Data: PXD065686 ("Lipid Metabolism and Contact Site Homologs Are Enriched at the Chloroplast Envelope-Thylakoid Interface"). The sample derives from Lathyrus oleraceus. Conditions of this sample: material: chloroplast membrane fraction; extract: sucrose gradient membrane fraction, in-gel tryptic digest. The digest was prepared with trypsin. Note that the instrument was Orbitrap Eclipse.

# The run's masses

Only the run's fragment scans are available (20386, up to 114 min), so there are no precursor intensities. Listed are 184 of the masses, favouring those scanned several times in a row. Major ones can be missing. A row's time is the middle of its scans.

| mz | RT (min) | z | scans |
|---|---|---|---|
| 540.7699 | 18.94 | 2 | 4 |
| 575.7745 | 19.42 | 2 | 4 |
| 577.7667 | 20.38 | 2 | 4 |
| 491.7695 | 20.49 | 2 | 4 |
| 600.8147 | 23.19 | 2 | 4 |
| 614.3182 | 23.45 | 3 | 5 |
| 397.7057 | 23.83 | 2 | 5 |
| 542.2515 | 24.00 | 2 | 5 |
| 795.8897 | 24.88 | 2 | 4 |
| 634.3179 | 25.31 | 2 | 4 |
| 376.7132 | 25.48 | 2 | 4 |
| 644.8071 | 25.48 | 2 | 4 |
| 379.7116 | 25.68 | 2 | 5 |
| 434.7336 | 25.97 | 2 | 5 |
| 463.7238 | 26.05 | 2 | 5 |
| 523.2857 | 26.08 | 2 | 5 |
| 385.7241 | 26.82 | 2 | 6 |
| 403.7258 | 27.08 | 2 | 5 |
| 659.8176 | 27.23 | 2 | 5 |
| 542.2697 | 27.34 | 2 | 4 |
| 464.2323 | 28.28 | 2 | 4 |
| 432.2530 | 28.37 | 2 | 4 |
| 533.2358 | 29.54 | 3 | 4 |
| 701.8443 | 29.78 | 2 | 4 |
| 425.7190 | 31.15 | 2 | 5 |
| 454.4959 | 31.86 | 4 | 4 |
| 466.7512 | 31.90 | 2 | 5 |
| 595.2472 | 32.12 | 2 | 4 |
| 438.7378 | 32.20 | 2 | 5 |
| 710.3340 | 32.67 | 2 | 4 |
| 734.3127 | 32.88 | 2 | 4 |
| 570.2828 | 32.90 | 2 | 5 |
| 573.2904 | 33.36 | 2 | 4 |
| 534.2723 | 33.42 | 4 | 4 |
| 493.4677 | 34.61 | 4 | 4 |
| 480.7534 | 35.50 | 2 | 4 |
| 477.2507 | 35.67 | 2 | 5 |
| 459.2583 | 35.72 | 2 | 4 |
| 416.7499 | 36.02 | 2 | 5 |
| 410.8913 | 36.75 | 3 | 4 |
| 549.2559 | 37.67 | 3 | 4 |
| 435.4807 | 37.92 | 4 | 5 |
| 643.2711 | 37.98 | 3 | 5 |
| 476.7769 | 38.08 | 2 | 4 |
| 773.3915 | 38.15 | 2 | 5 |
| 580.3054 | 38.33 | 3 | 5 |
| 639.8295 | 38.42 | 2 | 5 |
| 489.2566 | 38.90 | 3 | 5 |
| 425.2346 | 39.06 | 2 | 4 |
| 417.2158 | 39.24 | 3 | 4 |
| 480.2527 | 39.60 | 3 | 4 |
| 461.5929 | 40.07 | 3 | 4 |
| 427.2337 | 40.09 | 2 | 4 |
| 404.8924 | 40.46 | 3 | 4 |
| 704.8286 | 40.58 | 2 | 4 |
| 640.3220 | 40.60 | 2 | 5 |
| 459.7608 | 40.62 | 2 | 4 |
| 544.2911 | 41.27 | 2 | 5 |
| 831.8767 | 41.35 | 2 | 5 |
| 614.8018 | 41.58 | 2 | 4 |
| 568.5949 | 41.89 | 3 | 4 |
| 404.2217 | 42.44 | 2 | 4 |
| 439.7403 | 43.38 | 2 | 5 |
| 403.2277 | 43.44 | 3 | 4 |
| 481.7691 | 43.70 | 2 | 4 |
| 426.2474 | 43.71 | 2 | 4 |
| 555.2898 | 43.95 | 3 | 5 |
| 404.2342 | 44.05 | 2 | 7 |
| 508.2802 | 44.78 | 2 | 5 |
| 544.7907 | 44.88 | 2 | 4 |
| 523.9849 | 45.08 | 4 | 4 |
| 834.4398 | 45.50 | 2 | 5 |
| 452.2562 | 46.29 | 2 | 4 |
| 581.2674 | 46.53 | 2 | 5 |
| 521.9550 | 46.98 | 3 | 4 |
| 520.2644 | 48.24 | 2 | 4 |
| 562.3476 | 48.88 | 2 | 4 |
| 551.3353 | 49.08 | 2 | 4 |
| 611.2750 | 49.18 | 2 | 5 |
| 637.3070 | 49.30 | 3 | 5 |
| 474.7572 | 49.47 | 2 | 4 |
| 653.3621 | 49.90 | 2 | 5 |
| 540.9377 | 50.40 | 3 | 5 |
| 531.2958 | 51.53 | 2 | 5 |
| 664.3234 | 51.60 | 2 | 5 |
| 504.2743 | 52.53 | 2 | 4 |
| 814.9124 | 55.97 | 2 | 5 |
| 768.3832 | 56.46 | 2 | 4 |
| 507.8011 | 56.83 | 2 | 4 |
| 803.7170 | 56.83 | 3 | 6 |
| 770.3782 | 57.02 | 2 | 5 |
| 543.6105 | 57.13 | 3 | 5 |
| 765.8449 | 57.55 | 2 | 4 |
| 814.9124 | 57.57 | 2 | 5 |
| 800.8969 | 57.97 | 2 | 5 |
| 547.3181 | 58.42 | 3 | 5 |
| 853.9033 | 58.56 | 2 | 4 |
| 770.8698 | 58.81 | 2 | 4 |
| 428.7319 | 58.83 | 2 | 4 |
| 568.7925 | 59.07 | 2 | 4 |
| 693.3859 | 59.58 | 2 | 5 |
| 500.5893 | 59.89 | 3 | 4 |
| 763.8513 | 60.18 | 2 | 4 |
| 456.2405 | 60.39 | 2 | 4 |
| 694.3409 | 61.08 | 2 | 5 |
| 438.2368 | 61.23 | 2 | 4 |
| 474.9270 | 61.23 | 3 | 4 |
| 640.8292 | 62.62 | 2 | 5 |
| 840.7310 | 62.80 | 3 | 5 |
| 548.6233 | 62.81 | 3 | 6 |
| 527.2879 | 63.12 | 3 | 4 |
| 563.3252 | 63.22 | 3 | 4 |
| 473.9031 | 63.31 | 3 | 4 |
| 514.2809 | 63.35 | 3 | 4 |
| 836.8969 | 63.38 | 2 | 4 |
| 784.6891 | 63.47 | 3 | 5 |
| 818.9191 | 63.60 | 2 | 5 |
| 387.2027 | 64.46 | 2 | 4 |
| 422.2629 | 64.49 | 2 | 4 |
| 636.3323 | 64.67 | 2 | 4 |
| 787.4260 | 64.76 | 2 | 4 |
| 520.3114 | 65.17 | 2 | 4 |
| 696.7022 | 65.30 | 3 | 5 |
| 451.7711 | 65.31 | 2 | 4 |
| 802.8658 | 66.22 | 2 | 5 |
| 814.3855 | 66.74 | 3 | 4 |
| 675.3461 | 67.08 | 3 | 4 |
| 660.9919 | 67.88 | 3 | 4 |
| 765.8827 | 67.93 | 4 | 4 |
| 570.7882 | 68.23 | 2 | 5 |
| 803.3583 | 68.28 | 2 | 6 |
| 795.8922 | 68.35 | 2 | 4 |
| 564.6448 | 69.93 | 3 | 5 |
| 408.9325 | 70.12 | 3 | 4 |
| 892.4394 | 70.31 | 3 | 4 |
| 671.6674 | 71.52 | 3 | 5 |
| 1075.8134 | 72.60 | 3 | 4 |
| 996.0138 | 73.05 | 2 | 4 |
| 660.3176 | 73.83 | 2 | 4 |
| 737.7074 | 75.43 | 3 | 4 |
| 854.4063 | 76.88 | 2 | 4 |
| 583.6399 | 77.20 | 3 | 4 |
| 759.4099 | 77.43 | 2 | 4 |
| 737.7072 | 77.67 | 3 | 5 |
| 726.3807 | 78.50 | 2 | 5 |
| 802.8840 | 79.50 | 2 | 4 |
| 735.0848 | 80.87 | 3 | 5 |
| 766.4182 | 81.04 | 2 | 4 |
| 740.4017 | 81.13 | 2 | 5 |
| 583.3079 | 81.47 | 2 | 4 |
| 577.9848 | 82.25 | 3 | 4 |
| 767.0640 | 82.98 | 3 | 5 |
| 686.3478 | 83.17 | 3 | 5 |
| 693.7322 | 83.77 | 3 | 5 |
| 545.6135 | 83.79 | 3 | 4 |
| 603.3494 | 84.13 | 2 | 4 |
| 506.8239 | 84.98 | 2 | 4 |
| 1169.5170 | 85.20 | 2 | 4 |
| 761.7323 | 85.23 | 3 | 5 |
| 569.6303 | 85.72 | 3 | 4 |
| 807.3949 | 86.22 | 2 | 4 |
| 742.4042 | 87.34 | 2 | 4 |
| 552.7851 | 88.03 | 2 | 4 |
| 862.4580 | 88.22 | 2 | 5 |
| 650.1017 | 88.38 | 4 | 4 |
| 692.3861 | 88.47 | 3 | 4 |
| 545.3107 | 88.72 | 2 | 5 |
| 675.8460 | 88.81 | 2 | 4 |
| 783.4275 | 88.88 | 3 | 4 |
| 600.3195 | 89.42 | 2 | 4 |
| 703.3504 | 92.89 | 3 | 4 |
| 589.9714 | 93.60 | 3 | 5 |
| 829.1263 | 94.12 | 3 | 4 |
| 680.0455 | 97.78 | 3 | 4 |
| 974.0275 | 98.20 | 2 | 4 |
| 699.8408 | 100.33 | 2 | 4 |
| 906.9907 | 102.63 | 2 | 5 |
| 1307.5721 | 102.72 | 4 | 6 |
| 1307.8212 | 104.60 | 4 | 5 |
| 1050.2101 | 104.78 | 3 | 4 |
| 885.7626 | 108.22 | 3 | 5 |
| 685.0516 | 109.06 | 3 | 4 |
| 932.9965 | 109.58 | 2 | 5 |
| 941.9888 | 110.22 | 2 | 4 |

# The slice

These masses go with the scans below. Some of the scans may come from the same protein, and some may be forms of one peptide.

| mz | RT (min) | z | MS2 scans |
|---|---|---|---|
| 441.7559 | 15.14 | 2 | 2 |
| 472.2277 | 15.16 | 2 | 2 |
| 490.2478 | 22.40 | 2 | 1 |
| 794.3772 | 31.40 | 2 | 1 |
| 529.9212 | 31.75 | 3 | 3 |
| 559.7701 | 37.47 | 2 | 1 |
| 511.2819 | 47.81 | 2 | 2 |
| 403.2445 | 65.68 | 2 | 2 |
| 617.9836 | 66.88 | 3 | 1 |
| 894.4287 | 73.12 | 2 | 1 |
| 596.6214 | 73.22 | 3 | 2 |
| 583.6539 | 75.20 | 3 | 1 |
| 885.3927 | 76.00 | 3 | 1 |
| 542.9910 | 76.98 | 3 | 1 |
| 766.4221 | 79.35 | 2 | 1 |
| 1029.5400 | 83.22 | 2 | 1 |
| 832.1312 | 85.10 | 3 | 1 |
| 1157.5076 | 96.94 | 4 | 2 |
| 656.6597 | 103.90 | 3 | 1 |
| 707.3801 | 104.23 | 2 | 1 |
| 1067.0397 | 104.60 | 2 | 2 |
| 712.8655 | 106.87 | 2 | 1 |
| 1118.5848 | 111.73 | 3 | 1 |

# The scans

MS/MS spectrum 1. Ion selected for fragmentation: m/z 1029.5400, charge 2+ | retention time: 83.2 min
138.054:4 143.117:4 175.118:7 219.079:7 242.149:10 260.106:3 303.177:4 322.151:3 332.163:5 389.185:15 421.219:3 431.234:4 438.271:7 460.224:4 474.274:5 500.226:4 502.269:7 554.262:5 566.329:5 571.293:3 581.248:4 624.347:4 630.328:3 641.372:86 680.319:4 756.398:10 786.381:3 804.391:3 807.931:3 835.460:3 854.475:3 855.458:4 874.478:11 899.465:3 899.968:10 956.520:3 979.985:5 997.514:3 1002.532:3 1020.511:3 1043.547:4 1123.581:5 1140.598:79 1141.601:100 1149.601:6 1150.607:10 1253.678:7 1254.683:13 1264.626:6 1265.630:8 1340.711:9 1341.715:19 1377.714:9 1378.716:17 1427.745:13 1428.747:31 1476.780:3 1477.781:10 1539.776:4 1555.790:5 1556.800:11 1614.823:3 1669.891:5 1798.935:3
Sequence: GIAM[+15.9949]LQSSLPSTVDPLQQR via the M+1 peak (99%)
Source protein: Mitochondrial fission 1 protein (KIW84_020528, A0A9D5B7G4)
Fragment annotation:
mz,ion
143.12,a2
175.12,y1
219.08,internal-AM[+15.9949]
242.15,b3
303.18,y2
332.16,internal-IAM[+15.9949]
389.19,b4
431.23,y3
438.27,b5-CH4SO
460.22,internal-AM[+15.9949]LQ
474.27,a5
502.27,b5
566.33,b6-CH4SO
624.35,y5-NH3
630.33,b6
641.37,y5
756.40,y6
786.38,b8-H2O
804.39,b8
855.46,y7
899.47,b9-H2O
956.52,y8
1020.51,p-NH3++
1043.55,y9
1123.58,y10-NH3
1140.60,y10
1141.60,y10 isotope
1253.68,y11
1254.68,y11 isotope
1340.71,y12
1341.72,y12 isotope
1427.75,y13
1428.75,y13 isotope
1555.79,y14
1556.80,y14 isotope

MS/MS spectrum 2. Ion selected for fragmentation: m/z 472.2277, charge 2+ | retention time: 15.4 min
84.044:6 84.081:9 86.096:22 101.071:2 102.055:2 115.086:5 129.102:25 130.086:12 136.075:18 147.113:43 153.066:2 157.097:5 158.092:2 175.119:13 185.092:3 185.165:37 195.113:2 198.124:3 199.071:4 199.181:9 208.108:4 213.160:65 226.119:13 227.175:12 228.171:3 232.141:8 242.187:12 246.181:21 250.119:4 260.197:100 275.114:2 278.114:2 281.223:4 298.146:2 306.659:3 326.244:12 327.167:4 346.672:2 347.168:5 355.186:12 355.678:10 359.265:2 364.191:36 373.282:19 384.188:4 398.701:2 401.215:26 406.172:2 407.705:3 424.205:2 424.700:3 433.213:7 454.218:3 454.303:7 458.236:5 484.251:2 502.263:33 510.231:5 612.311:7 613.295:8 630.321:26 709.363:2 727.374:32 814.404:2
Sequence: no confident match

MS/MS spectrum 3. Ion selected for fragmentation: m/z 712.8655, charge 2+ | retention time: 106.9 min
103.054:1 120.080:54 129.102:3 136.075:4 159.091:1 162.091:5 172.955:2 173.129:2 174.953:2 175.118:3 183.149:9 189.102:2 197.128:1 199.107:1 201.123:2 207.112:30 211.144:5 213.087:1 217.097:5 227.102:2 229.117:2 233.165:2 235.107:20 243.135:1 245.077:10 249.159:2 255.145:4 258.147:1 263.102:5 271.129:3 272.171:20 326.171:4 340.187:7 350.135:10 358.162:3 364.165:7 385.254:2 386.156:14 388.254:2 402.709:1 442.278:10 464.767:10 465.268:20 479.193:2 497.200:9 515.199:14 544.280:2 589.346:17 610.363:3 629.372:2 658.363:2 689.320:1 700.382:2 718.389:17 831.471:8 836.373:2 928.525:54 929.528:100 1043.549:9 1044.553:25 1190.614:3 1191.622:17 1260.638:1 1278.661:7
Sequence: FSFDPLEFGIPR (99%)
Source protein: anthranilate phosphoribosyltransferase (KIW84_053385, A0A9D4WSN1)
Fragment annotation:
mz,ion
120.08,imm. F
175.12,y1
183.15,internal-PL-CO
207.11,a2
211.14,internal-PL
213.09,internal-DP
217.10,b2-H2O
235.11,b2
243.14,internal-LE
255.15,y2-NH3
263.10,internal-FD
272.17,y2
326.17,internal-DPL
340.19,internal-PLE
350.14,internal-SFD
364.17,b3-H2O
385.25,y3
442.28,y4
464.77,y8++
479.19,b4-H2O
497.20,b4
544.28,internal-PLEFG
589.35,y5
689.32,b6-H2O
700.38,y6-H2O
718.39,y6
831.47,y7
836.37,b7
928.53,y8
1043.55,y9
1190.61,y10
1260.64,y11-NH3

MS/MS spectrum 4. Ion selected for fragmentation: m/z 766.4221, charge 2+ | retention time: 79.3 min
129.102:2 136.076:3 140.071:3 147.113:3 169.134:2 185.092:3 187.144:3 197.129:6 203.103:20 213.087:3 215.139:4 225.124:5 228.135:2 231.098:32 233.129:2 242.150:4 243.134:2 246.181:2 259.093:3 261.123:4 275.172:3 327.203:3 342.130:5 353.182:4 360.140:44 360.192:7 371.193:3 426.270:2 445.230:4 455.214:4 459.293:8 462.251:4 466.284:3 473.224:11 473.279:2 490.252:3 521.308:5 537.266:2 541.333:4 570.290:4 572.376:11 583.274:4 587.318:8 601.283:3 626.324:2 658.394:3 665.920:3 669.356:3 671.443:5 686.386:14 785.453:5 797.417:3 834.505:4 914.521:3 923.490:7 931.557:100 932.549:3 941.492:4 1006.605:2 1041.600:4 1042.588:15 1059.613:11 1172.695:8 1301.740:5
Sequence: TEELQPYVLNVVK (99%)
Source protein: Aspartate aminotransferase (KIW84_060753, A0A9D4W2A0)
Fragment annotation:
mz,ion
129.10,y1-H2O
136.08,imm. Y
147.11,y1
203.10,a2
213.09,b2-H2O
215.14,internal-EL-CO
225.12,internal-EL-H2O
228.14,internal-LN
231.10,b2
233.13,internal-PY-CO
242.15,internal-LQ
243.13,internal-EL
246.18,y2
259.09,internal-EE
261.12,internal-PY
327.20,internal-VLN
342.13,b3-H2O
353.18,internal-ELQ-H2O
360.14,b3
360.19,internal-PYV
371.19,internal-ELQ
426.27,internal-VLNV
445.23,a4
455.21,b4-H2O
459.29,y4
466.28,y8++
473.22,b4
473.28,internal-PYVL
572.38,y5
583.27,b5-H2O
587.32,internal-PYVLN
601.28,b5
671.44,y6
686.39,internal-PYVLNV
834.51,y7
931.56,y8
1042.59,y9-NH3
1059.61,y9
1172.70,y10
1301.74,y11

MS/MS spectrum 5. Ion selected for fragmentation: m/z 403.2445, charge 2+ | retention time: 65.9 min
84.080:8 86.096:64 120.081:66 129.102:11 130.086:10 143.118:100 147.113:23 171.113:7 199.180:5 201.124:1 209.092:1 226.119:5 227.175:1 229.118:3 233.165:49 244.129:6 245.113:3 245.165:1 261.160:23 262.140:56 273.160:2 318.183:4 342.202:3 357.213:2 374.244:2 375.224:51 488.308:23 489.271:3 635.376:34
Sequence: GLFIIDK (99%)
Source protein: thioredoxin-dependent peroxiredoxin (KIW84_031243, A0A9D4XUG1)
Fragment annotation:
mz,ion
84.08,imm. K-NH3
86.10,imm. L/I
120.08,imm. F
129.10,y1-H2O
130.09,y1-NH3
143.12,a2
147.11,y1
171.11,b2
199.18,internal-II-CO
201.12,internal-ID-CO
227.18,internal-II
229.12,internal-ID
233.17,internal-LF-CO
244.13,y2-H2O
245.11,y2-NH3
261.16,internal-LF
262.14,y2
318.18,b3
342.20,internal-IID
357.21,y3-H2O
374.24,internal-LFI
375.22,y3
488.31,y4
489.27,internal-FIID
635.38,y5

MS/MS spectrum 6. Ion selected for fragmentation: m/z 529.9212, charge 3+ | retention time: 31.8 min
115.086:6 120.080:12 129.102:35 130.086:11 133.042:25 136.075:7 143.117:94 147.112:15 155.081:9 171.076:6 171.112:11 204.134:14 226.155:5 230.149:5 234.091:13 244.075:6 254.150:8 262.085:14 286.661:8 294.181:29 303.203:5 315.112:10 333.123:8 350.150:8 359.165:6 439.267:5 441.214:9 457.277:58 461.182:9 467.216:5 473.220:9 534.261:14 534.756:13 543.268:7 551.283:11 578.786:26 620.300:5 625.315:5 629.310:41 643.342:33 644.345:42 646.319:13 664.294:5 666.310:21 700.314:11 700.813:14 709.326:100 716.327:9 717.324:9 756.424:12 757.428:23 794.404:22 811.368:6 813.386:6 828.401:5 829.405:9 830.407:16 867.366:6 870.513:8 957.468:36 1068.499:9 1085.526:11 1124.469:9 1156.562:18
Sequence: GLC[+57.0215]TAQYKDQEFK (99%)
Source protein: Outer envelope pore protein 37, chloroplastic (OEP37, Q4LDF9)
Fragment annotation:
mz,ion
120.08,imm. F
129.10,y1-H2O
130.09,y1-NH3
133.04,imm. C(cam)
136.08,imm. Y
143.12,a2
147.11,y1
171.11,b2
234.09,internal-C[+57.0215]T-CO
244.08,internal-C[+57.0215]T-H2O
262.09,internal-C[+57.0215]T
294.18,y2
315.11,internal-C[+57.0215]TA-H2O
333.12,internal-C[+57.0215]TA
461.18,internal-C[+57.0215]TAQ
473.22,y11+++
534.26,y4-NH3
534.76,y8-NH3++
543.27,y8++
551.28,y4
578.79,y9++
620.30,y10-H2O++
629.31,y10++
666.31,y5
700.31,y11-H2O++
700.81,y11-NH3++
709.33,y11++
794.40,y6
957.47,y7
1068.50,y8-NH3
1085.53,y8
1156.56,y9

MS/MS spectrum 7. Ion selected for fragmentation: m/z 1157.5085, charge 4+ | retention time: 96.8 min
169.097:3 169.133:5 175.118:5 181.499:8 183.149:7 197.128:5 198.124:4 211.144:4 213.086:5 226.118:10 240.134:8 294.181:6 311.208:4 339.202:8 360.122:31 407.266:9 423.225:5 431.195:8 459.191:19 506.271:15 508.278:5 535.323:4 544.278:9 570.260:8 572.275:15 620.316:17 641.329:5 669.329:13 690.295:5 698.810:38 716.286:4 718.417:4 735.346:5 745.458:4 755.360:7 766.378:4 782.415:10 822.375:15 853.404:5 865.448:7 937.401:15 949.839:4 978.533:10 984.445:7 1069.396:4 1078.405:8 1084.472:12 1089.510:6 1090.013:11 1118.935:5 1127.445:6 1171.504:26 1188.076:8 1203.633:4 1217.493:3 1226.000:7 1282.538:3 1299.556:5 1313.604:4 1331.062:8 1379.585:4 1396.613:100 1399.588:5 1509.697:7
Sequence: unknown

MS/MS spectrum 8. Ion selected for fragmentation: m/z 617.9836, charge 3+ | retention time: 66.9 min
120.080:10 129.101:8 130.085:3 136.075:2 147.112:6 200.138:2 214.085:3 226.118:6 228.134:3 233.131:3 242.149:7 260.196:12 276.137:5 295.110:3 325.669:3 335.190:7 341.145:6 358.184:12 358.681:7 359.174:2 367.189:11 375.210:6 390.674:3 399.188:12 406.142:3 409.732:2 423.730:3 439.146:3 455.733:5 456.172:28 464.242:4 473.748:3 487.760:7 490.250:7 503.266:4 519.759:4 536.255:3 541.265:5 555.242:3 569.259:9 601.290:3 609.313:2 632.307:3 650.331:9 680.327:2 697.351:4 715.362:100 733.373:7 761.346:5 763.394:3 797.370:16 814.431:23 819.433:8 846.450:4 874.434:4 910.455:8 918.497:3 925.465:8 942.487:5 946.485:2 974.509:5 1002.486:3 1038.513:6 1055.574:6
Sequence: M[+15.9949]KVQFM[+15.9949]LQVPQDDIK (99%)
Source protein: Outer envelope pore protein 37, chloroplastic (OEP37, Q4LDF9)
Fragment annotation:
mz,ion
120.08,imm. F
129.10,y1-H2O
130.09,y1-NH3
147.11,y1
200.14,internal-VQ-CO
226.12,internal-PQ
228.13,internal-VQ
242.15,internal-LQ
260.20,y2
276.14,b2
295.11,internal-FM[+15.9949]
325.67,b5++
341.15,internal-PQD
358.18,y6++
375.21,b3
390.67,b6-NH3++
399.19,b6++
455.73,b7++
456.17,internal-PQDD
490.25,y4
503.27,b4
519.76,b8++
536.26,internal-QFM[+15.9949]L
569.26,internal-PQDDI
601.29,y5-NH3
609.31,b10-NH3++
650.33,b5
697.35,y6-H2O
715.36,y6
733.37,b6-CH4SO
797.37,b6
814.43,y7
846.45,b7-CH4SO
910.46,b7
925.47,y8-NH3
942.49,y8
974.51,b8-CH4SO
1038.51,b8
1055.57,y9

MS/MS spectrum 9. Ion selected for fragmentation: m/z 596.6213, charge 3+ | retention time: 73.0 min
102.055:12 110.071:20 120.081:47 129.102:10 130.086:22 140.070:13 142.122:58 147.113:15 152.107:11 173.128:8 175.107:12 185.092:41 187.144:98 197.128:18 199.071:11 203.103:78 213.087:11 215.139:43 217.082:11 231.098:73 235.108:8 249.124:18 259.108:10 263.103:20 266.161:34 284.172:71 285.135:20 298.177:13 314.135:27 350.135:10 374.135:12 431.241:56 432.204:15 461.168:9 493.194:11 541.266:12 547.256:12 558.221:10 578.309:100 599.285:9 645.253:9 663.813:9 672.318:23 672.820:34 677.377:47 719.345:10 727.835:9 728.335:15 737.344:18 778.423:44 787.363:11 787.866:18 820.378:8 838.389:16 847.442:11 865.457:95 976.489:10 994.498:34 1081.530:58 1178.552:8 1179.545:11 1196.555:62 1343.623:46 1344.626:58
Sequence: ITTEFDSESTVFFHK (99%)
Source protein: Outer envelope pore protein 37, chloroplastic (OEP37, Q4LDF9)
Fragment annotation:
mz,ion
102.06,imm. E
110.07,imm. H
120.08,imm. F
129.10,y1-H2O
130.09,y1-NH3
147.11,y1
175.11,internal-TT-CO
185.09,internal-TT-H2O
187.14,a2
197.13,b2-H2O
199.07,internal-SE-H2O
203.10,internal-TT
213.09,internal-TE-H2O
215.14,b2
217.08,internal-SE
231.10,internal-TE
235.11,internal-FD-CO
263.10,internal-FD
266.16,y2-H2O
284.17,y2
285.14,internal-FH
298.18,b3-H2O
350.14,internal-FDS
431.24,y3
432.20,internal-FFH
493.19,internal-TEFD
541.27,y9++
578.31,y4
672.32,y11++
672.82,y11++ isotope
677.38,y5
727.84,y12-H2O++
728.34,y12-H2O++ isotope
778.42,y6
787.36,y13++
787.87,y13++ isotope
847.44,y7-H2O
865.46,y7
976.49,y8-H2O
994.50,y8
1081.53,y9
1178.55,y10-H2O
1196.56,y10
1343.62,y11
1344.63,y11 isotope

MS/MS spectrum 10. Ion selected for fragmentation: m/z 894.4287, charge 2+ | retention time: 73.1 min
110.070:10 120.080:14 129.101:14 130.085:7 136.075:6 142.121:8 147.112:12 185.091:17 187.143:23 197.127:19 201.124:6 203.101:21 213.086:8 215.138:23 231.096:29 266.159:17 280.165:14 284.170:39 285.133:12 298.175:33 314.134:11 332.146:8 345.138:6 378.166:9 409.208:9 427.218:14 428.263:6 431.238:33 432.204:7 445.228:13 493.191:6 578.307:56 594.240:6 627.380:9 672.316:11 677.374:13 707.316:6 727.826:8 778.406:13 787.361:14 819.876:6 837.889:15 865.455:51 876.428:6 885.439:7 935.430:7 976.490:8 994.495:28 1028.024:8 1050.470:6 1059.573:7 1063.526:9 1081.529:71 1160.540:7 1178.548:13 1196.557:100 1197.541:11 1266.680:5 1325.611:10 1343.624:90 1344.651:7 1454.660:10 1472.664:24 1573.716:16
Same neutral mass as scan 9, at another charge and at about the same time. Recurring here: scan 9's y5, y7, y8, y9, y10, y11, y11++ and y13++.
Sequence: ITTEFDSESTVFFHK (99%)
Source protein: Outer envelope pore protein 37, chloroplastic (OEP37, Q4LDF9)
Fragment annotation:
mz,ion
110.07,imm. H
120.08,imm. F
129.10,y1-H2O
130.09,y1-NH3
147.11,y1
185.09,internal-TT-H2O
187.14,a2
197.13,b2-H2O
201.12,internal-TV
203.10,internal-TT
213.09,internal-TE-H2O
215.14,b2
231.10,internal-TE
266.16,y2-H2O
284.17,y2
285.13,internal-FH
298.18,b3-H2O
314.13,internal-TTE-H2O
332.15,internal-TTE
378.17,internal-TEF
427.22,b4-H2O
431.24,y3
432.20,internal-FFH
445.23,b4
493.19,internal-TEFD
578.31,y4
672.32,y11++
677.37,y5
727.83,y12-H2O++
787.36,y13++
837.89,y14++
865.46,y7
976.49,y8-H2O
994.50,y8
1063.53,y9-H2O
1081.53,y9
1178.55,y10-H2O
1196.56,y10
1325.61,y11-H2O
1343.62,y11
1454.66,y12-H2O
1472.66,y12
1573.72,y13

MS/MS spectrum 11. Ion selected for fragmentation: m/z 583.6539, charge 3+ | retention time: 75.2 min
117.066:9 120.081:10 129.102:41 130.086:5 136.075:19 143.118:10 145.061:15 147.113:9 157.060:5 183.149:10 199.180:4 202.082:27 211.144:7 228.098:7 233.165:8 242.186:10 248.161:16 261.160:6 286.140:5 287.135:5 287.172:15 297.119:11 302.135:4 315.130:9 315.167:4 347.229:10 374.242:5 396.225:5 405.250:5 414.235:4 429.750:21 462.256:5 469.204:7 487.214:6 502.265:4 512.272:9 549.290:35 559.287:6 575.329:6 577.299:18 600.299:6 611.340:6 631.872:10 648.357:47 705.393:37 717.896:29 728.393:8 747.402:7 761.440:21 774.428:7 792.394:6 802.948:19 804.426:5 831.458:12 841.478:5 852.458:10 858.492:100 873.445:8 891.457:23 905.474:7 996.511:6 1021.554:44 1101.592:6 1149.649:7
Sequence: SGGLGDLKYPLVSDVTK (99%)
Source protein: a variant or close relative of thioredoxin-dependent peroxiredoxin (KIW84_031243, A0A9D4XUG1)
Fragment annotation:
mz,ion
117.07,a2
129.10,y1-H2O
130.09,y1-NH3
136.08,imm. Y
145.06,b2
147.11,y1
183.15,internal-PL-CO
202.08,b3
211.14,internal-PL
242.19,internal-LK
248.16,y2
286.14,internal-LGD
287.17,a4
302.14,internal-VSD
315.17,b4
347.23,y3
405.25,internal-LKY
414.24,internal-GDLK
429.75,y8++
462.26,y4
469.20,b6-H2O
487.21,b6
512.27,internal-PLVSD
549.29,y5
575.33,y10++
600.30,b7
611.34,internal-PLVSDV
631.87,y11++
648.36,y6
717.90,y13++
728.39,b8
761.44,y7
802.95,y15++
831.46,y16++
858.49,y8
873.45,b9-H2O
891.46,b9
1021.55,y9
1101.59,b11
1149.65,y10

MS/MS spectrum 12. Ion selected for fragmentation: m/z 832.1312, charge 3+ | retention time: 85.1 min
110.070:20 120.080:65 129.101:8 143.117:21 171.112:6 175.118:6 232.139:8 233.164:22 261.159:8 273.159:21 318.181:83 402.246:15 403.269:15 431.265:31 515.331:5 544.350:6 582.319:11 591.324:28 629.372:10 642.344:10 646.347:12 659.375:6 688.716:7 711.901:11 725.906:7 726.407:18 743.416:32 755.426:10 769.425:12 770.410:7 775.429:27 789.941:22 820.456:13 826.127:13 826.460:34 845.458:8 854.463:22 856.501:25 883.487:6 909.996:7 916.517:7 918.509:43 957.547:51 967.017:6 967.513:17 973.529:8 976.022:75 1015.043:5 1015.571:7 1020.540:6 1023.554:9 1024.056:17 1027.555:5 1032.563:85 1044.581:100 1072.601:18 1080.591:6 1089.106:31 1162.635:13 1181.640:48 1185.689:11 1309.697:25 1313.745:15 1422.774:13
Sequence: GLFIIDKEGVIQHSTINNLGIGR (99%)
Source protein: thioredoxin-dependent peroxiredoxin (KIW84_031243, A0A9D4XUG1)
Fragment annotation:
mz,ion
110.07,imm. H
120.08,imm. F
143.12,a2
171.11,b2
175.12,y1
232.14,y2
233.16,internal-LF-CO
261.16,internal-LF
318.18,b3
402.25,y4
403.27,a4
431.27,b4
515.33,y5
544.35,b5
582.32,y11-H2O++
591.32,y11++
629.37,y6
646.35,y12-H2O++
659.38,b6
711.90,y13++
725.91,b13++
726.41,y20+++
743.42,y7
769.43,b14++
775.43,y21+++
789.94,y15++
826.13,p-H2O+++
826.46,p-NH3+++
845.46,y16-H2O++
854.46,y16++
856.50,y8
910.00,y17-NH3++
916.52,b8
918.51,y17++
957.55,y9
967.02,y18-H2O++
967.51,y18-NH3++
973.53,b9
976.02,y18++
1023.55,y19-H2O++
1024.06,y19-NH3++
1027.56,y10-NH3
1032.56,y19++
1044.58,y10
1072.60,b10
1080.59,y20-NH3++
1089.11,y20++
1162.64,y21++
1181.64,y11
1185.69,b11
1309.70,y12
1313.75,b12
1422.77,y13

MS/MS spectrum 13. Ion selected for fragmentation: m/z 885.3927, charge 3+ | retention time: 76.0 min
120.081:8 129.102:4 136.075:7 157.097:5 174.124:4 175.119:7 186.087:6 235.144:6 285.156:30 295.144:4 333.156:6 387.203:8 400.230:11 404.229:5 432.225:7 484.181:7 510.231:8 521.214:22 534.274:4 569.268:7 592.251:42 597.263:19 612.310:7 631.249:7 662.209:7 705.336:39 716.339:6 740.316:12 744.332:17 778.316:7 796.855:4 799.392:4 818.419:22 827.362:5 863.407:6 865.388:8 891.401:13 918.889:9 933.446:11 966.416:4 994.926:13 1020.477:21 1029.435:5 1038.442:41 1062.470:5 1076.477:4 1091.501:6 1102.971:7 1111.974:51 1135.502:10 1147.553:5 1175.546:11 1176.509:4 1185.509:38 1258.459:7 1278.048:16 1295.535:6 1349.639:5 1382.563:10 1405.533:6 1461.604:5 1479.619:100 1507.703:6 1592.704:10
Sequence: VGQFFSGSDHLPSC[+57.0215]DSDIIAGC[+57.0215]ER (99%)
Source protein: Mitochondrial fission 1 protein (KIW84_020528, A0A9D5B7G4)
Fragment annotation:
mz,ion
120.08,imm. F
129.10,a2
157.10,b2
175.12,y1
186.09,internal-GQ
285.16,b3
295.14,internal-FF
333.16,internal-GQF
404.23,a4
432.23,b4
510.23,internal-QFFS
521.21,y4
592.25,y5
662.21,internal-PSC[+57.0215]DSD
705.34,y6
740.32,y13++
796.86,y14++
818.42,y7
865.39,y15++
933.45,y8
966.42,y17++
994.93,y18++
1020.48,y9
1029.44,y19-H2O++
1038.44,y19++
1062.47,b10
1102.97,y20-H2O++
1111.97,y20++
1135.50,y10
1147.55,a11
1175.55,b11
1176.51,y21-H2O++
1185.51,y21++
1278.05,y23++
1295.54,y11
1382.56,y12
1461.60,y13-H2O
1479.62,y13
1592.70,y14

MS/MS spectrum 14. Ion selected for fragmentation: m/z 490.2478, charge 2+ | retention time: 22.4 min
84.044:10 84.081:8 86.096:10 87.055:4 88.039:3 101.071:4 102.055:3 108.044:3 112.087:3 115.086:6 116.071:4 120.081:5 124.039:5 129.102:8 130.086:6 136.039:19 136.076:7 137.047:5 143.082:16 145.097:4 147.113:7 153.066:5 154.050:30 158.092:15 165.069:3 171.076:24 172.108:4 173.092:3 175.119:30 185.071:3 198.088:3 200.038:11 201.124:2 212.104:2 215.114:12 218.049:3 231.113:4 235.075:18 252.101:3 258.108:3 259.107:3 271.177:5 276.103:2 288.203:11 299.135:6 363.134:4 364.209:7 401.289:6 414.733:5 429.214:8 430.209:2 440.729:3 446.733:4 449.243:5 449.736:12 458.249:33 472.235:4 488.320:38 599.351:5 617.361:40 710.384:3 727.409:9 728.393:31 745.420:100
Sequence: SM[+15.9949]QESLLR (99%)
Source protein: Mitochondrial fission 1 protein (KIW84_020528, A0A9D5B7G4)
Fragment annotation:
mz,ion
84.04,imm. E-H2O
86.10,imm. L/I
101.07,imm. Q
102.06,imm. E
112.09,imm. R-NH3
158.09,y1-NH3
171.08,b2-CH4SO
175.12,y1
201.12,internal-SL
235.08,b2
258.11,internal-QE
271.18,y2-NH3
276.10,internal-M[+15.9949]Q
288.20,y2
299.14,b3-CH4SO
363.13,b3
364.21,y6-H2O++
401.29,y3
414.73,y7-CH4SO++
446.73,y7++
458.25,p-CH4SO++
488.32,y4
599.35,y5-H2O
617.36,y5
727.41,y6-H2O
728.39,y6-NH3
745.42,y6

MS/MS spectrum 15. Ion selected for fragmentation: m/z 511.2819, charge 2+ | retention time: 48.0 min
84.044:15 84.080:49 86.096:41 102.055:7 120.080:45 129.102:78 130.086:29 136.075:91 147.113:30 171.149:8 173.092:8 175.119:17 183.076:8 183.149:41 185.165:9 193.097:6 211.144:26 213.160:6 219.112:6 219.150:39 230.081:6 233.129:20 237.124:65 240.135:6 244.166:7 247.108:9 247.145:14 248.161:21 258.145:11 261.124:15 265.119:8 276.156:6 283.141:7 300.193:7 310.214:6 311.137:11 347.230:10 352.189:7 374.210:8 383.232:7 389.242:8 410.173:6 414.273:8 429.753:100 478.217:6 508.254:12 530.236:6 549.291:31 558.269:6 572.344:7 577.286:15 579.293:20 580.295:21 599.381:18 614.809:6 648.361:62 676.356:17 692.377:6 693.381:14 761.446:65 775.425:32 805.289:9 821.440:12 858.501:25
Relative to scan 11, the neutral mass is about 727.39 Da lighter. Recurring here: scan 11's y1, y2, y3, y5, y6, y7, y8 and y8++. Moved by the same mass: that scan's b11 to 374.21 (b3 here).
Sequence: YPLVSDVTK (99%)
Source protein: thioredoxin-dependent peroxiredoxin (KIW84_031243, A0A9D4XUG1)
Fragment annotation:
mz,ion
84.08,imm. K-NH3
86.10,imm. L/I
129.10,y1-H2O
130.09,y1-NH3
136.08,imm. Y
147.11,y1
183.15,internal-PL-CO
185.17,internal-LV-CO
211.14,internal-PL
213.16,internal-LV
233.13,a2
248.16,y2
261.12,b2
300.19,internal-LVS
310.21,internal-PLV
347.23,y3
374.21,b3
429.75,y8++
549.29,y5
648.36,y6
761.45,y7
858.50,y8
Likely interfering peptide: FVVVVDDTK/2 at m/z 511.28, with b2 247.15, y4 478.22, y5 577.29, y6 676.36, y7 775.43

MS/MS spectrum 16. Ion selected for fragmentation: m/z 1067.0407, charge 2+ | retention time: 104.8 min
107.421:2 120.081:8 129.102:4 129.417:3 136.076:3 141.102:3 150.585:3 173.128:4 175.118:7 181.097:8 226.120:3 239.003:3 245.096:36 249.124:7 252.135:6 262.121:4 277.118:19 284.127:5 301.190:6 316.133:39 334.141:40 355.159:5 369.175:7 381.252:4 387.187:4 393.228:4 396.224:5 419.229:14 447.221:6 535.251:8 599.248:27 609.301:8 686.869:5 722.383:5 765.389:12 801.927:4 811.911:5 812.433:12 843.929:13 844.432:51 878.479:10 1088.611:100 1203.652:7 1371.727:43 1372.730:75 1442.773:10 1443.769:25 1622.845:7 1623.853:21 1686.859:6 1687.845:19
Sequence: FEGIPM[+15.9949]APADPILGVSEAFR (99%)
Source protein: Aspartate aminotransferase (KIW84_060753, A0A9D4W2A0)
Fragment annotation:
mz,ion
120.08,imm. F
175.12,y1
245.10,internal-PM[+15.9949]
249.12,a2
277.12,b2
284.13,internal-PAD
316.13,b3-H2O
334.14,b3
355.16,internal-APAD
381.25,internal-PILG
387.19,internal-VSEA
393.23,y3
419.23,a4
447.22,b4
599.25,internal-PM[+15.9949]APAD
609.30,y5
765.39,y7
843.93,y16++
878.48,y8
1088.61,y10
1203.65,y11
1371.73,y13
1442.77,y14
1686.86,y16

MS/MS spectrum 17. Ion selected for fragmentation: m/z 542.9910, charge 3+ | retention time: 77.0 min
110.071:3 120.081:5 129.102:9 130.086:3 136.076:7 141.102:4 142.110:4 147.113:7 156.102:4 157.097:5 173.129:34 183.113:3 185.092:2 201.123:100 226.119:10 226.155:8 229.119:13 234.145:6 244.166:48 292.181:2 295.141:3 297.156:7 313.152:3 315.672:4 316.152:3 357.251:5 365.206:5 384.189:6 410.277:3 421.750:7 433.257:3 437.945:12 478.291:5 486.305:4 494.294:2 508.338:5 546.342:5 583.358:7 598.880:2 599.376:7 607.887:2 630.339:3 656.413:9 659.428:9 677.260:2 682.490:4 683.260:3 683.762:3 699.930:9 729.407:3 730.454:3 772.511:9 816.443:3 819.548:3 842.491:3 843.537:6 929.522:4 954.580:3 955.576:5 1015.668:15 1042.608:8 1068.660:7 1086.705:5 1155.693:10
Sequence: DISPQAPVHVLIIPK (99%)
Source protein: 14 kDa zinc-binding protein (KIW84_073343, A0A9D4VNC6)
Fragment annotation:
mz,ion
110.07,imm. H
129.10,y1-H2O
130.09,y1-NH3
147.11,y1
157.10,internal-SP-CO
185.09,internal-SP
201.12,a2
226.12,internal-PQ
226.16,y2-H2O
229.12,b2
244.17,y2
295.14,internal-SPQ-H2O
297.16,internal-PQA
313.15,internal-SPQ
316.15,b3
357.25,y3
384.19,internal-SPQA
410.28,y7++
433.26,internal-PVHV
437.95,y12+++
508.34,y9++
546.34,internal-PVHVL
599.38,y11-NH3++
607.89,y11++
630.34,internal-PQAPVH
656.41,y12++
659.43,internal-PVHVLI
682.49,y6
699.93,y13++
819.55,y7
1015.67,y9
1086.71,y10

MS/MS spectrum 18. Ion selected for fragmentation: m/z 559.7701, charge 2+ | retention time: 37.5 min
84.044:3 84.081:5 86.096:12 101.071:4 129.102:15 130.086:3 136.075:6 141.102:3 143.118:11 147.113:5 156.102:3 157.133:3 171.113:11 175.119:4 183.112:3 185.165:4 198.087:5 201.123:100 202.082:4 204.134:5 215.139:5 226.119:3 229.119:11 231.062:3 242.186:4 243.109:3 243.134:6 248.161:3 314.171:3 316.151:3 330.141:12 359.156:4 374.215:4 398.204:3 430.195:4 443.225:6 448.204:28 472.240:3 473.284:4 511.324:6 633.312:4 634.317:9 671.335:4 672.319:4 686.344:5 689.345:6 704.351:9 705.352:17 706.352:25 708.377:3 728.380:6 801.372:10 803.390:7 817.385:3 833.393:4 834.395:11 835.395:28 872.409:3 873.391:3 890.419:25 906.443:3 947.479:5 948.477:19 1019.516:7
Sequence: DISNQIKDDA (90%)
Source protein: anthranilate phosphoribosyltransferase (KIW84_053385, A0A9D4WSN1)
Fragment annotation:
mz,ion
84.04,imm. Q-NH3
84.08,imm. K-NH3
86.10,imm. L/I
101.07,imm. Q
201.12,a2
229.12,b2
316.15,b3
330.14,internal-SNQ
359.16,internal-KDD
430.20,b4
443.23,internal-ISNQ
448.20,y4
472.24,internal-IKDD
671.34,b6
672.32,y6-NH3
689.35,y6
803.39,y7
872.41,y8-H2O
873.39,y8-NH3
890.42,y8
Likely interfering peptide: VALEAC[+57.0215]VQAR/2 at m/z 558.80, with b2 171.11, y1 175.12, y3 374.22, y4 473.28, y5 633.31, y6 704.35, y7 833.39

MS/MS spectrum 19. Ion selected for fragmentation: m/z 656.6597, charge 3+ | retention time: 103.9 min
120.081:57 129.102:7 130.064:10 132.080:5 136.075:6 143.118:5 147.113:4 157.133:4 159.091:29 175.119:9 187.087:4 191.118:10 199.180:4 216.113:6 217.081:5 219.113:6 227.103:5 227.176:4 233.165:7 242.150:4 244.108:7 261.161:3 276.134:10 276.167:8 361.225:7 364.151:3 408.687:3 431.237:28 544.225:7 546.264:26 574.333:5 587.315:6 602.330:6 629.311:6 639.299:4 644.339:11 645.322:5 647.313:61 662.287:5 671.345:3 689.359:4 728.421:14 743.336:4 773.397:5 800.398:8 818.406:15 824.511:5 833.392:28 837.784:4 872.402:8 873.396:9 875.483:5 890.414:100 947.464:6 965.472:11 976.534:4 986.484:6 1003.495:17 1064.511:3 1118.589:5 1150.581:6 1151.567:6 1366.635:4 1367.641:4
Sequence: FAGIGGVSEFLGWTDQQR (99%)
Source protein: Rhodanese-like domain-containing protein 11 (KIW84_053472, A0A9D4WSS5)
Fragment annotation:
mz,ion
120.08,imm. F
159.09,imm. W
175.12,y1
191.12,a2
216.11,internal-GW-CO
217.08,internal-SE
219.11,b2
233.17,internal-FL-CO
242.15,internal-AGI
244.11,internal-GW
261.16,internal-FL
276.13,b3
364.15,internal-SEF
408.69,y6-NH3++
431.24,y3
546.26,y4
574.33,a7
602.33,b7
647.31,y5
671.35,b8-H2O
689.36,b8
800.40,b9-H2O
818.41,b9
833.39,y6
872.40,y7-H2O
890.41,y7
947.46,b10-H2O
965.47,b10
1003.50,y8
1366.64,y11
1367.64,y11 isotope

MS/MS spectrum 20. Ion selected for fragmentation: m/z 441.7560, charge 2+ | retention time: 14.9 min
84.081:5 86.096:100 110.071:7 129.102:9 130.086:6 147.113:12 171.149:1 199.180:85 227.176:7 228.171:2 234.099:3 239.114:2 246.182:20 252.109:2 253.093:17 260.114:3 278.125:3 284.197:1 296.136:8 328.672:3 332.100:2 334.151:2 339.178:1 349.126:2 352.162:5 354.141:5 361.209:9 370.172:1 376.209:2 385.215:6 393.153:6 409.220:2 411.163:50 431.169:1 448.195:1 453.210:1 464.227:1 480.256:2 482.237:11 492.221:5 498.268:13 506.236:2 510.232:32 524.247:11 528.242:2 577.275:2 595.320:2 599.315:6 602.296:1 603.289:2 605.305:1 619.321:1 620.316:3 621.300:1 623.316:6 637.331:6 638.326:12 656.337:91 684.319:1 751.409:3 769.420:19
Sequence: LIGTHDVK (99%)
Source protein: Outer envelope pore protein 37, chloroplastic (OEP37, Q4LDF9)
Fragment annotation:
mz,ion
84.08,imm. K-NH3
86.10,imm. L/I
110.07,imm. H
129.10,y1-H2O
130.09,y1-NH3
147.11,y1
199.18,a2
227.18,b2
228.17,y2-H2O
239.11,internal-TH
246.18,y2
253.09,internal-HD
278.13,internal-GTH-H2O
284.20,b3
296.14,internal-GTH
328.67,y6++
352.16,internal-HDV
354.14,internal-THD
361.21,y3
376.21,y7-H2O++
385.22,y7++
409.22,internal-IGTH
411.16,internal-GTHD
453.21,internal-THDV
480.26,y4-H2O
498.27,y4
599.32,y5
619.32,b6-H2O
637.33,b6
638.33,y6-H2O
656.34,y6
751.41,y7-H2O
769.42,y7

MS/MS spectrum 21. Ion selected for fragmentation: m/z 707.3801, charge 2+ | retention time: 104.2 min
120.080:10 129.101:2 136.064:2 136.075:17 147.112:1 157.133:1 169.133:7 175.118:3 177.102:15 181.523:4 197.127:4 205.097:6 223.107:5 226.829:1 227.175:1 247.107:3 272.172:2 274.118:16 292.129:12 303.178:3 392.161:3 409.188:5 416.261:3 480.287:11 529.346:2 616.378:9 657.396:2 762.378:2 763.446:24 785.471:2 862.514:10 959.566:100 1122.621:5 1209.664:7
Sequence: GFSYPVFSLLGAR (99%)
Source protein: Phosphatidylserine decarboxylase proenzyme 1, mitochondrial (KIW84_025167, A0A9D4YNA9)
Fragment annotation:
mz,ion
120.08,imm. F
136.08,imm. Y
169.13,internal-PV-CO
175.12,y1
177.10,a2
197.13,internal-PV
205.10,b2
227.18,internal-LL
274.12,b3-H2O
292.13,b3
303.18,y3
416.26,y4
480.29,y9++
529.35,y5
616.38,y6
657.40,internal-PVFSLL
763.45,y7
862.51,y8
959.57,y9
1122.62,y10
1209.66,y11

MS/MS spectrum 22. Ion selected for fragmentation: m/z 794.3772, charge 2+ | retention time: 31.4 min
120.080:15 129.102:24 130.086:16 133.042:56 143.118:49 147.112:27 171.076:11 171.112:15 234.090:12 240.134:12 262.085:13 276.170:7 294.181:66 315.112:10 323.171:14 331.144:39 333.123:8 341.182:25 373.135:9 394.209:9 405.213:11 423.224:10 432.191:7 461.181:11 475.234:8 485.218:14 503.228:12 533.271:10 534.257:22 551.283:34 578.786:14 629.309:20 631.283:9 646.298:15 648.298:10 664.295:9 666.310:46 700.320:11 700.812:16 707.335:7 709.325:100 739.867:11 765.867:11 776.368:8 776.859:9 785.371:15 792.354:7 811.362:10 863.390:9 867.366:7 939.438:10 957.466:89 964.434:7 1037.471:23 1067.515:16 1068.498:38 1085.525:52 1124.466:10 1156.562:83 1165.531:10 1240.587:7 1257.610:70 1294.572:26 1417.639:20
Same neutral mass as scan 6, in a different charge state and at about the same time. Recurring here: that scan's y4, y5, y7, y8, y9, y9++, y10++ and y11++.
Sequence: GLC[+57.0215]TAQYKDQEFK (99%)
Source protein: Outer envelope pore protein 37, chloroplastic (OEP37, Q4LDF9)
Fragment annotation:
mz,ion
120.08,imm. F
129.10,y1-H2O
130.09,y1-NH3
133.04,imm. C(cam)
143.12,a2
147.11,y1
171.11,b2
234.09,internal-C[+57.0215]T-CO
262.09,internal-C[+57.0215]T
276.17,y2-H2O
294.18,y2
315.11,internal-C[+57.0215]TA-H2O
331.14,b3
333.12,internal-C[+57.0215]TA
373.14,internal-DQE
405.21,y3-H2O
423.22,y3
432.19,b4
461.18,internal-C[+57.0215]TAQ
475.23,a5
485.22,b5-H2O
503.23,b5
533.27,y4-H2O
534.26,y4-NH3
551.28,y4
578.79,y9++
629.31,y10++
631.28,b6
648.30,y5-H2O
666.31,y5
700.32,y11-H2O++
700.81,y11-NH3++
709.33,y11++
765.87,y12++
785.37,p-H2O++
957.47,y7
1037.47,b9
1067.52,y8-H2O
1068.50,y8-NH3
1085.53,y8
1156.56,y9
1165.53,b10
1240.59,y10-NH3
1257.61,y10
1294.57,b11
1417.64,y11

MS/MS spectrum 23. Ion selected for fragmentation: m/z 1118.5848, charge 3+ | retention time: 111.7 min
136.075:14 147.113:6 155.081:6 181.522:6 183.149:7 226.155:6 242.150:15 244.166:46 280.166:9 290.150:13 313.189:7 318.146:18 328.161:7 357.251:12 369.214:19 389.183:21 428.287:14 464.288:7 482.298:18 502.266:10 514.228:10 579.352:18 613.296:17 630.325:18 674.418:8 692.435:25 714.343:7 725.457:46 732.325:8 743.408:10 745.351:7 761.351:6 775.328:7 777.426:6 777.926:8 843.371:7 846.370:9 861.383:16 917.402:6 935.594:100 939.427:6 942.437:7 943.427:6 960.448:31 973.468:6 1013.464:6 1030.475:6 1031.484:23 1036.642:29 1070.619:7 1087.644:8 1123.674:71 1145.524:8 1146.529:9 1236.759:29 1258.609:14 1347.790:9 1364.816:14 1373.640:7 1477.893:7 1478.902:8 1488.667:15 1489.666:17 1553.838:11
Sequence: AQQGEVTM[+15.9949]VANLDDPGYALQLSTPLPSIALPK (99%)
Source protein: Outer envelope pore protein 37, chloroplastic (OEP37, Q4LDF9)
Fragment annotation:
mz,ion
136.08,imm. Y
147.11,y1
155.08,internal-PG
226.16,y2-H2O
242.15,internal-LQ
244.17,y2
313.19,internal-ALQ
318.15,internal-PGY
328.16,b3
357.25,y3
369.21,internal-PSIA
389.18,internal-PGYA
428.29,y4
482.30,internal-PSIAL
502.27,internal-PGYAL
514.23,b5
579.35,internal-PLPSIA
613.30,b6
630.33,internal-PGYALQ
714.34,b7
725.46,y7
843.37,b8-H2O
861.38,b8
935.59,y9
942.44,b9-H2O
943.43,b9-NH3
960.45,b9
1013.46,b10-H2O
1031.48,b10
1036.64,y10
1123.67,y11
1145.52,b11
1146.53,b11 isotope
1236.76,y12
1258.61,b12
1347.79,y13-NH3
1364.82,y13
1373.64,b13
1477.89,y14
1478.90,y14 isotope
1488.67,b14
1489.67,b14 isotope

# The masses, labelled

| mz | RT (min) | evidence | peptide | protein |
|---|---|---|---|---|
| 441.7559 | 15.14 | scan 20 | LIGTHDVK | OEP37 |
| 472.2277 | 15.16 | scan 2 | not assigned | - |
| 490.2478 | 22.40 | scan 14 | SM[+15.9949]QESLLR | Mitochondrial fission 1 protein (A0A9D5B7G4) |
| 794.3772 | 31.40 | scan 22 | GLC[+57.0215]TAQYKDQEFK | OEP37 |
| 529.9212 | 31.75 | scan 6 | GLC[+57.0215]TAQYKDQEFK | OEP37 |
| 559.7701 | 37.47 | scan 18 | DISNQIKDDA | anthranilate phosphoribosyltransferase (A0A9D4WSN1) |
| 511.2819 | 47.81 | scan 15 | YPLVSDVTK | thioredoxin-dependent peroxiredoxin (A0A9D4XUG1) |
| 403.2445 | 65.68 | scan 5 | GLFIIDK | thioredoxin-dependent peroxiredoxin (A0A9D4XUG1) |
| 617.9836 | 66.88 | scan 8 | M[+15.9949]KVQFM[+15.9949]LQVPQDDIK | OEP37 |
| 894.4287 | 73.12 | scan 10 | ITTEFDSESTVFFHK | OEP37 |
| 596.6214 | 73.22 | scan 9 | ITTEFDSESTVFFHK | OEP37 |
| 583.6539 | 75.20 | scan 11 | SGGLGDLKYPLVSDVTK | a variant or close relative of thioredoxin-dependent peroxiredoxin (A0A9D4XUG1) |
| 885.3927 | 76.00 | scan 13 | VGQFFSGSDHLPSC[+57.0215]DSDIIAGC[+57.0215]ER | Mitochondrial fission 1 protein (A0A9D5B7G4) |
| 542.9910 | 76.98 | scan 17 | DISPQAPVHVLIIPK | 14 kDa zinc-binding protein (A0A9D4VNC6) |
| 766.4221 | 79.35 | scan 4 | TEELQPYVLNVVK | Aspartate aminotransferase (A0A9D4W2A0) |
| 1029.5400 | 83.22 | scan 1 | GIAM[+15.9949]LQSSLPSTVDPLQQR via the M+1 peak | Mitochondrial fission 1 protein (A0A9D5B7G4) |
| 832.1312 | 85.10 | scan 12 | GLFIIDKEGVIQHSTINNLGIGR | thioredoxin-dependent peroxiredoxin (A0A9D4XUG1) |
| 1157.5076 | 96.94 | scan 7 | not assigned | - |
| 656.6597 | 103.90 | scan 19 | FAGIGGVSEFLGWTDQQR | Rhodanese-like domain-containing protein 11 (A0A9D4WSS5) |
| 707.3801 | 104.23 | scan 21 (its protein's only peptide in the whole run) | GFSYPVFSLLGAR | Phosphatidylserine decarboxylase proenzyme 1, mitochondrial (A0A9D4YNA9) (rests on one peptide) |
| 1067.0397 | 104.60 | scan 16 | FEGIPM[+15.9949]APADPILGVSEAFR | Aspartate aminotransferase (A0A9D4W2A0) |
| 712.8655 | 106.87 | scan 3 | FSFDPLEFGIPR | anthranilate phosphoribosyltransferase (A0A9D4WSN1) |
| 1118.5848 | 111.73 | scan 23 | AQQGEVTM[+15.9949]VANLDDPGYALQLSTPLPSIALPK | OEP37 |

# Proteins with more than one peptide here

- Scans 1, 13 and 14: 3 peptides of Mitochondrial fission 1 protein (KIW84_020528, A0A9D5B7G4). These scans cover residues 15-38, 52-59 and 76-94 of its 175 residues.
- Scans 3 and 18: 2 peptides of anthranilate phosphoribosyltransferase (KIW84_053385, A0A9D4WSN1). These scans cover residues 304-315 and 390-399 of its 399 residues.
- Scans 4 and 16: 2 peptides of Aspartate aminotransferase (KIW84_060753, A0A9D4W2A0). These scans cover residues 56-75 and 92-104 of its 456 residues.
- Scans 5, 11, 12 and 15: 4 peptides of thioredoxin-dependent peroxiredoxin (KIW84_031243, A0A9D4XUG1) or of its close relatives.
- Scans 6, 8, 9, 10, 20, 22 and 23: 5 peptides of Outer envelope pore protein 37, chloroplastic (OEP37, Q4LDF9). These scans cover residues 41-55, 116-155, 196-208 and 301-315 of its 329 residues.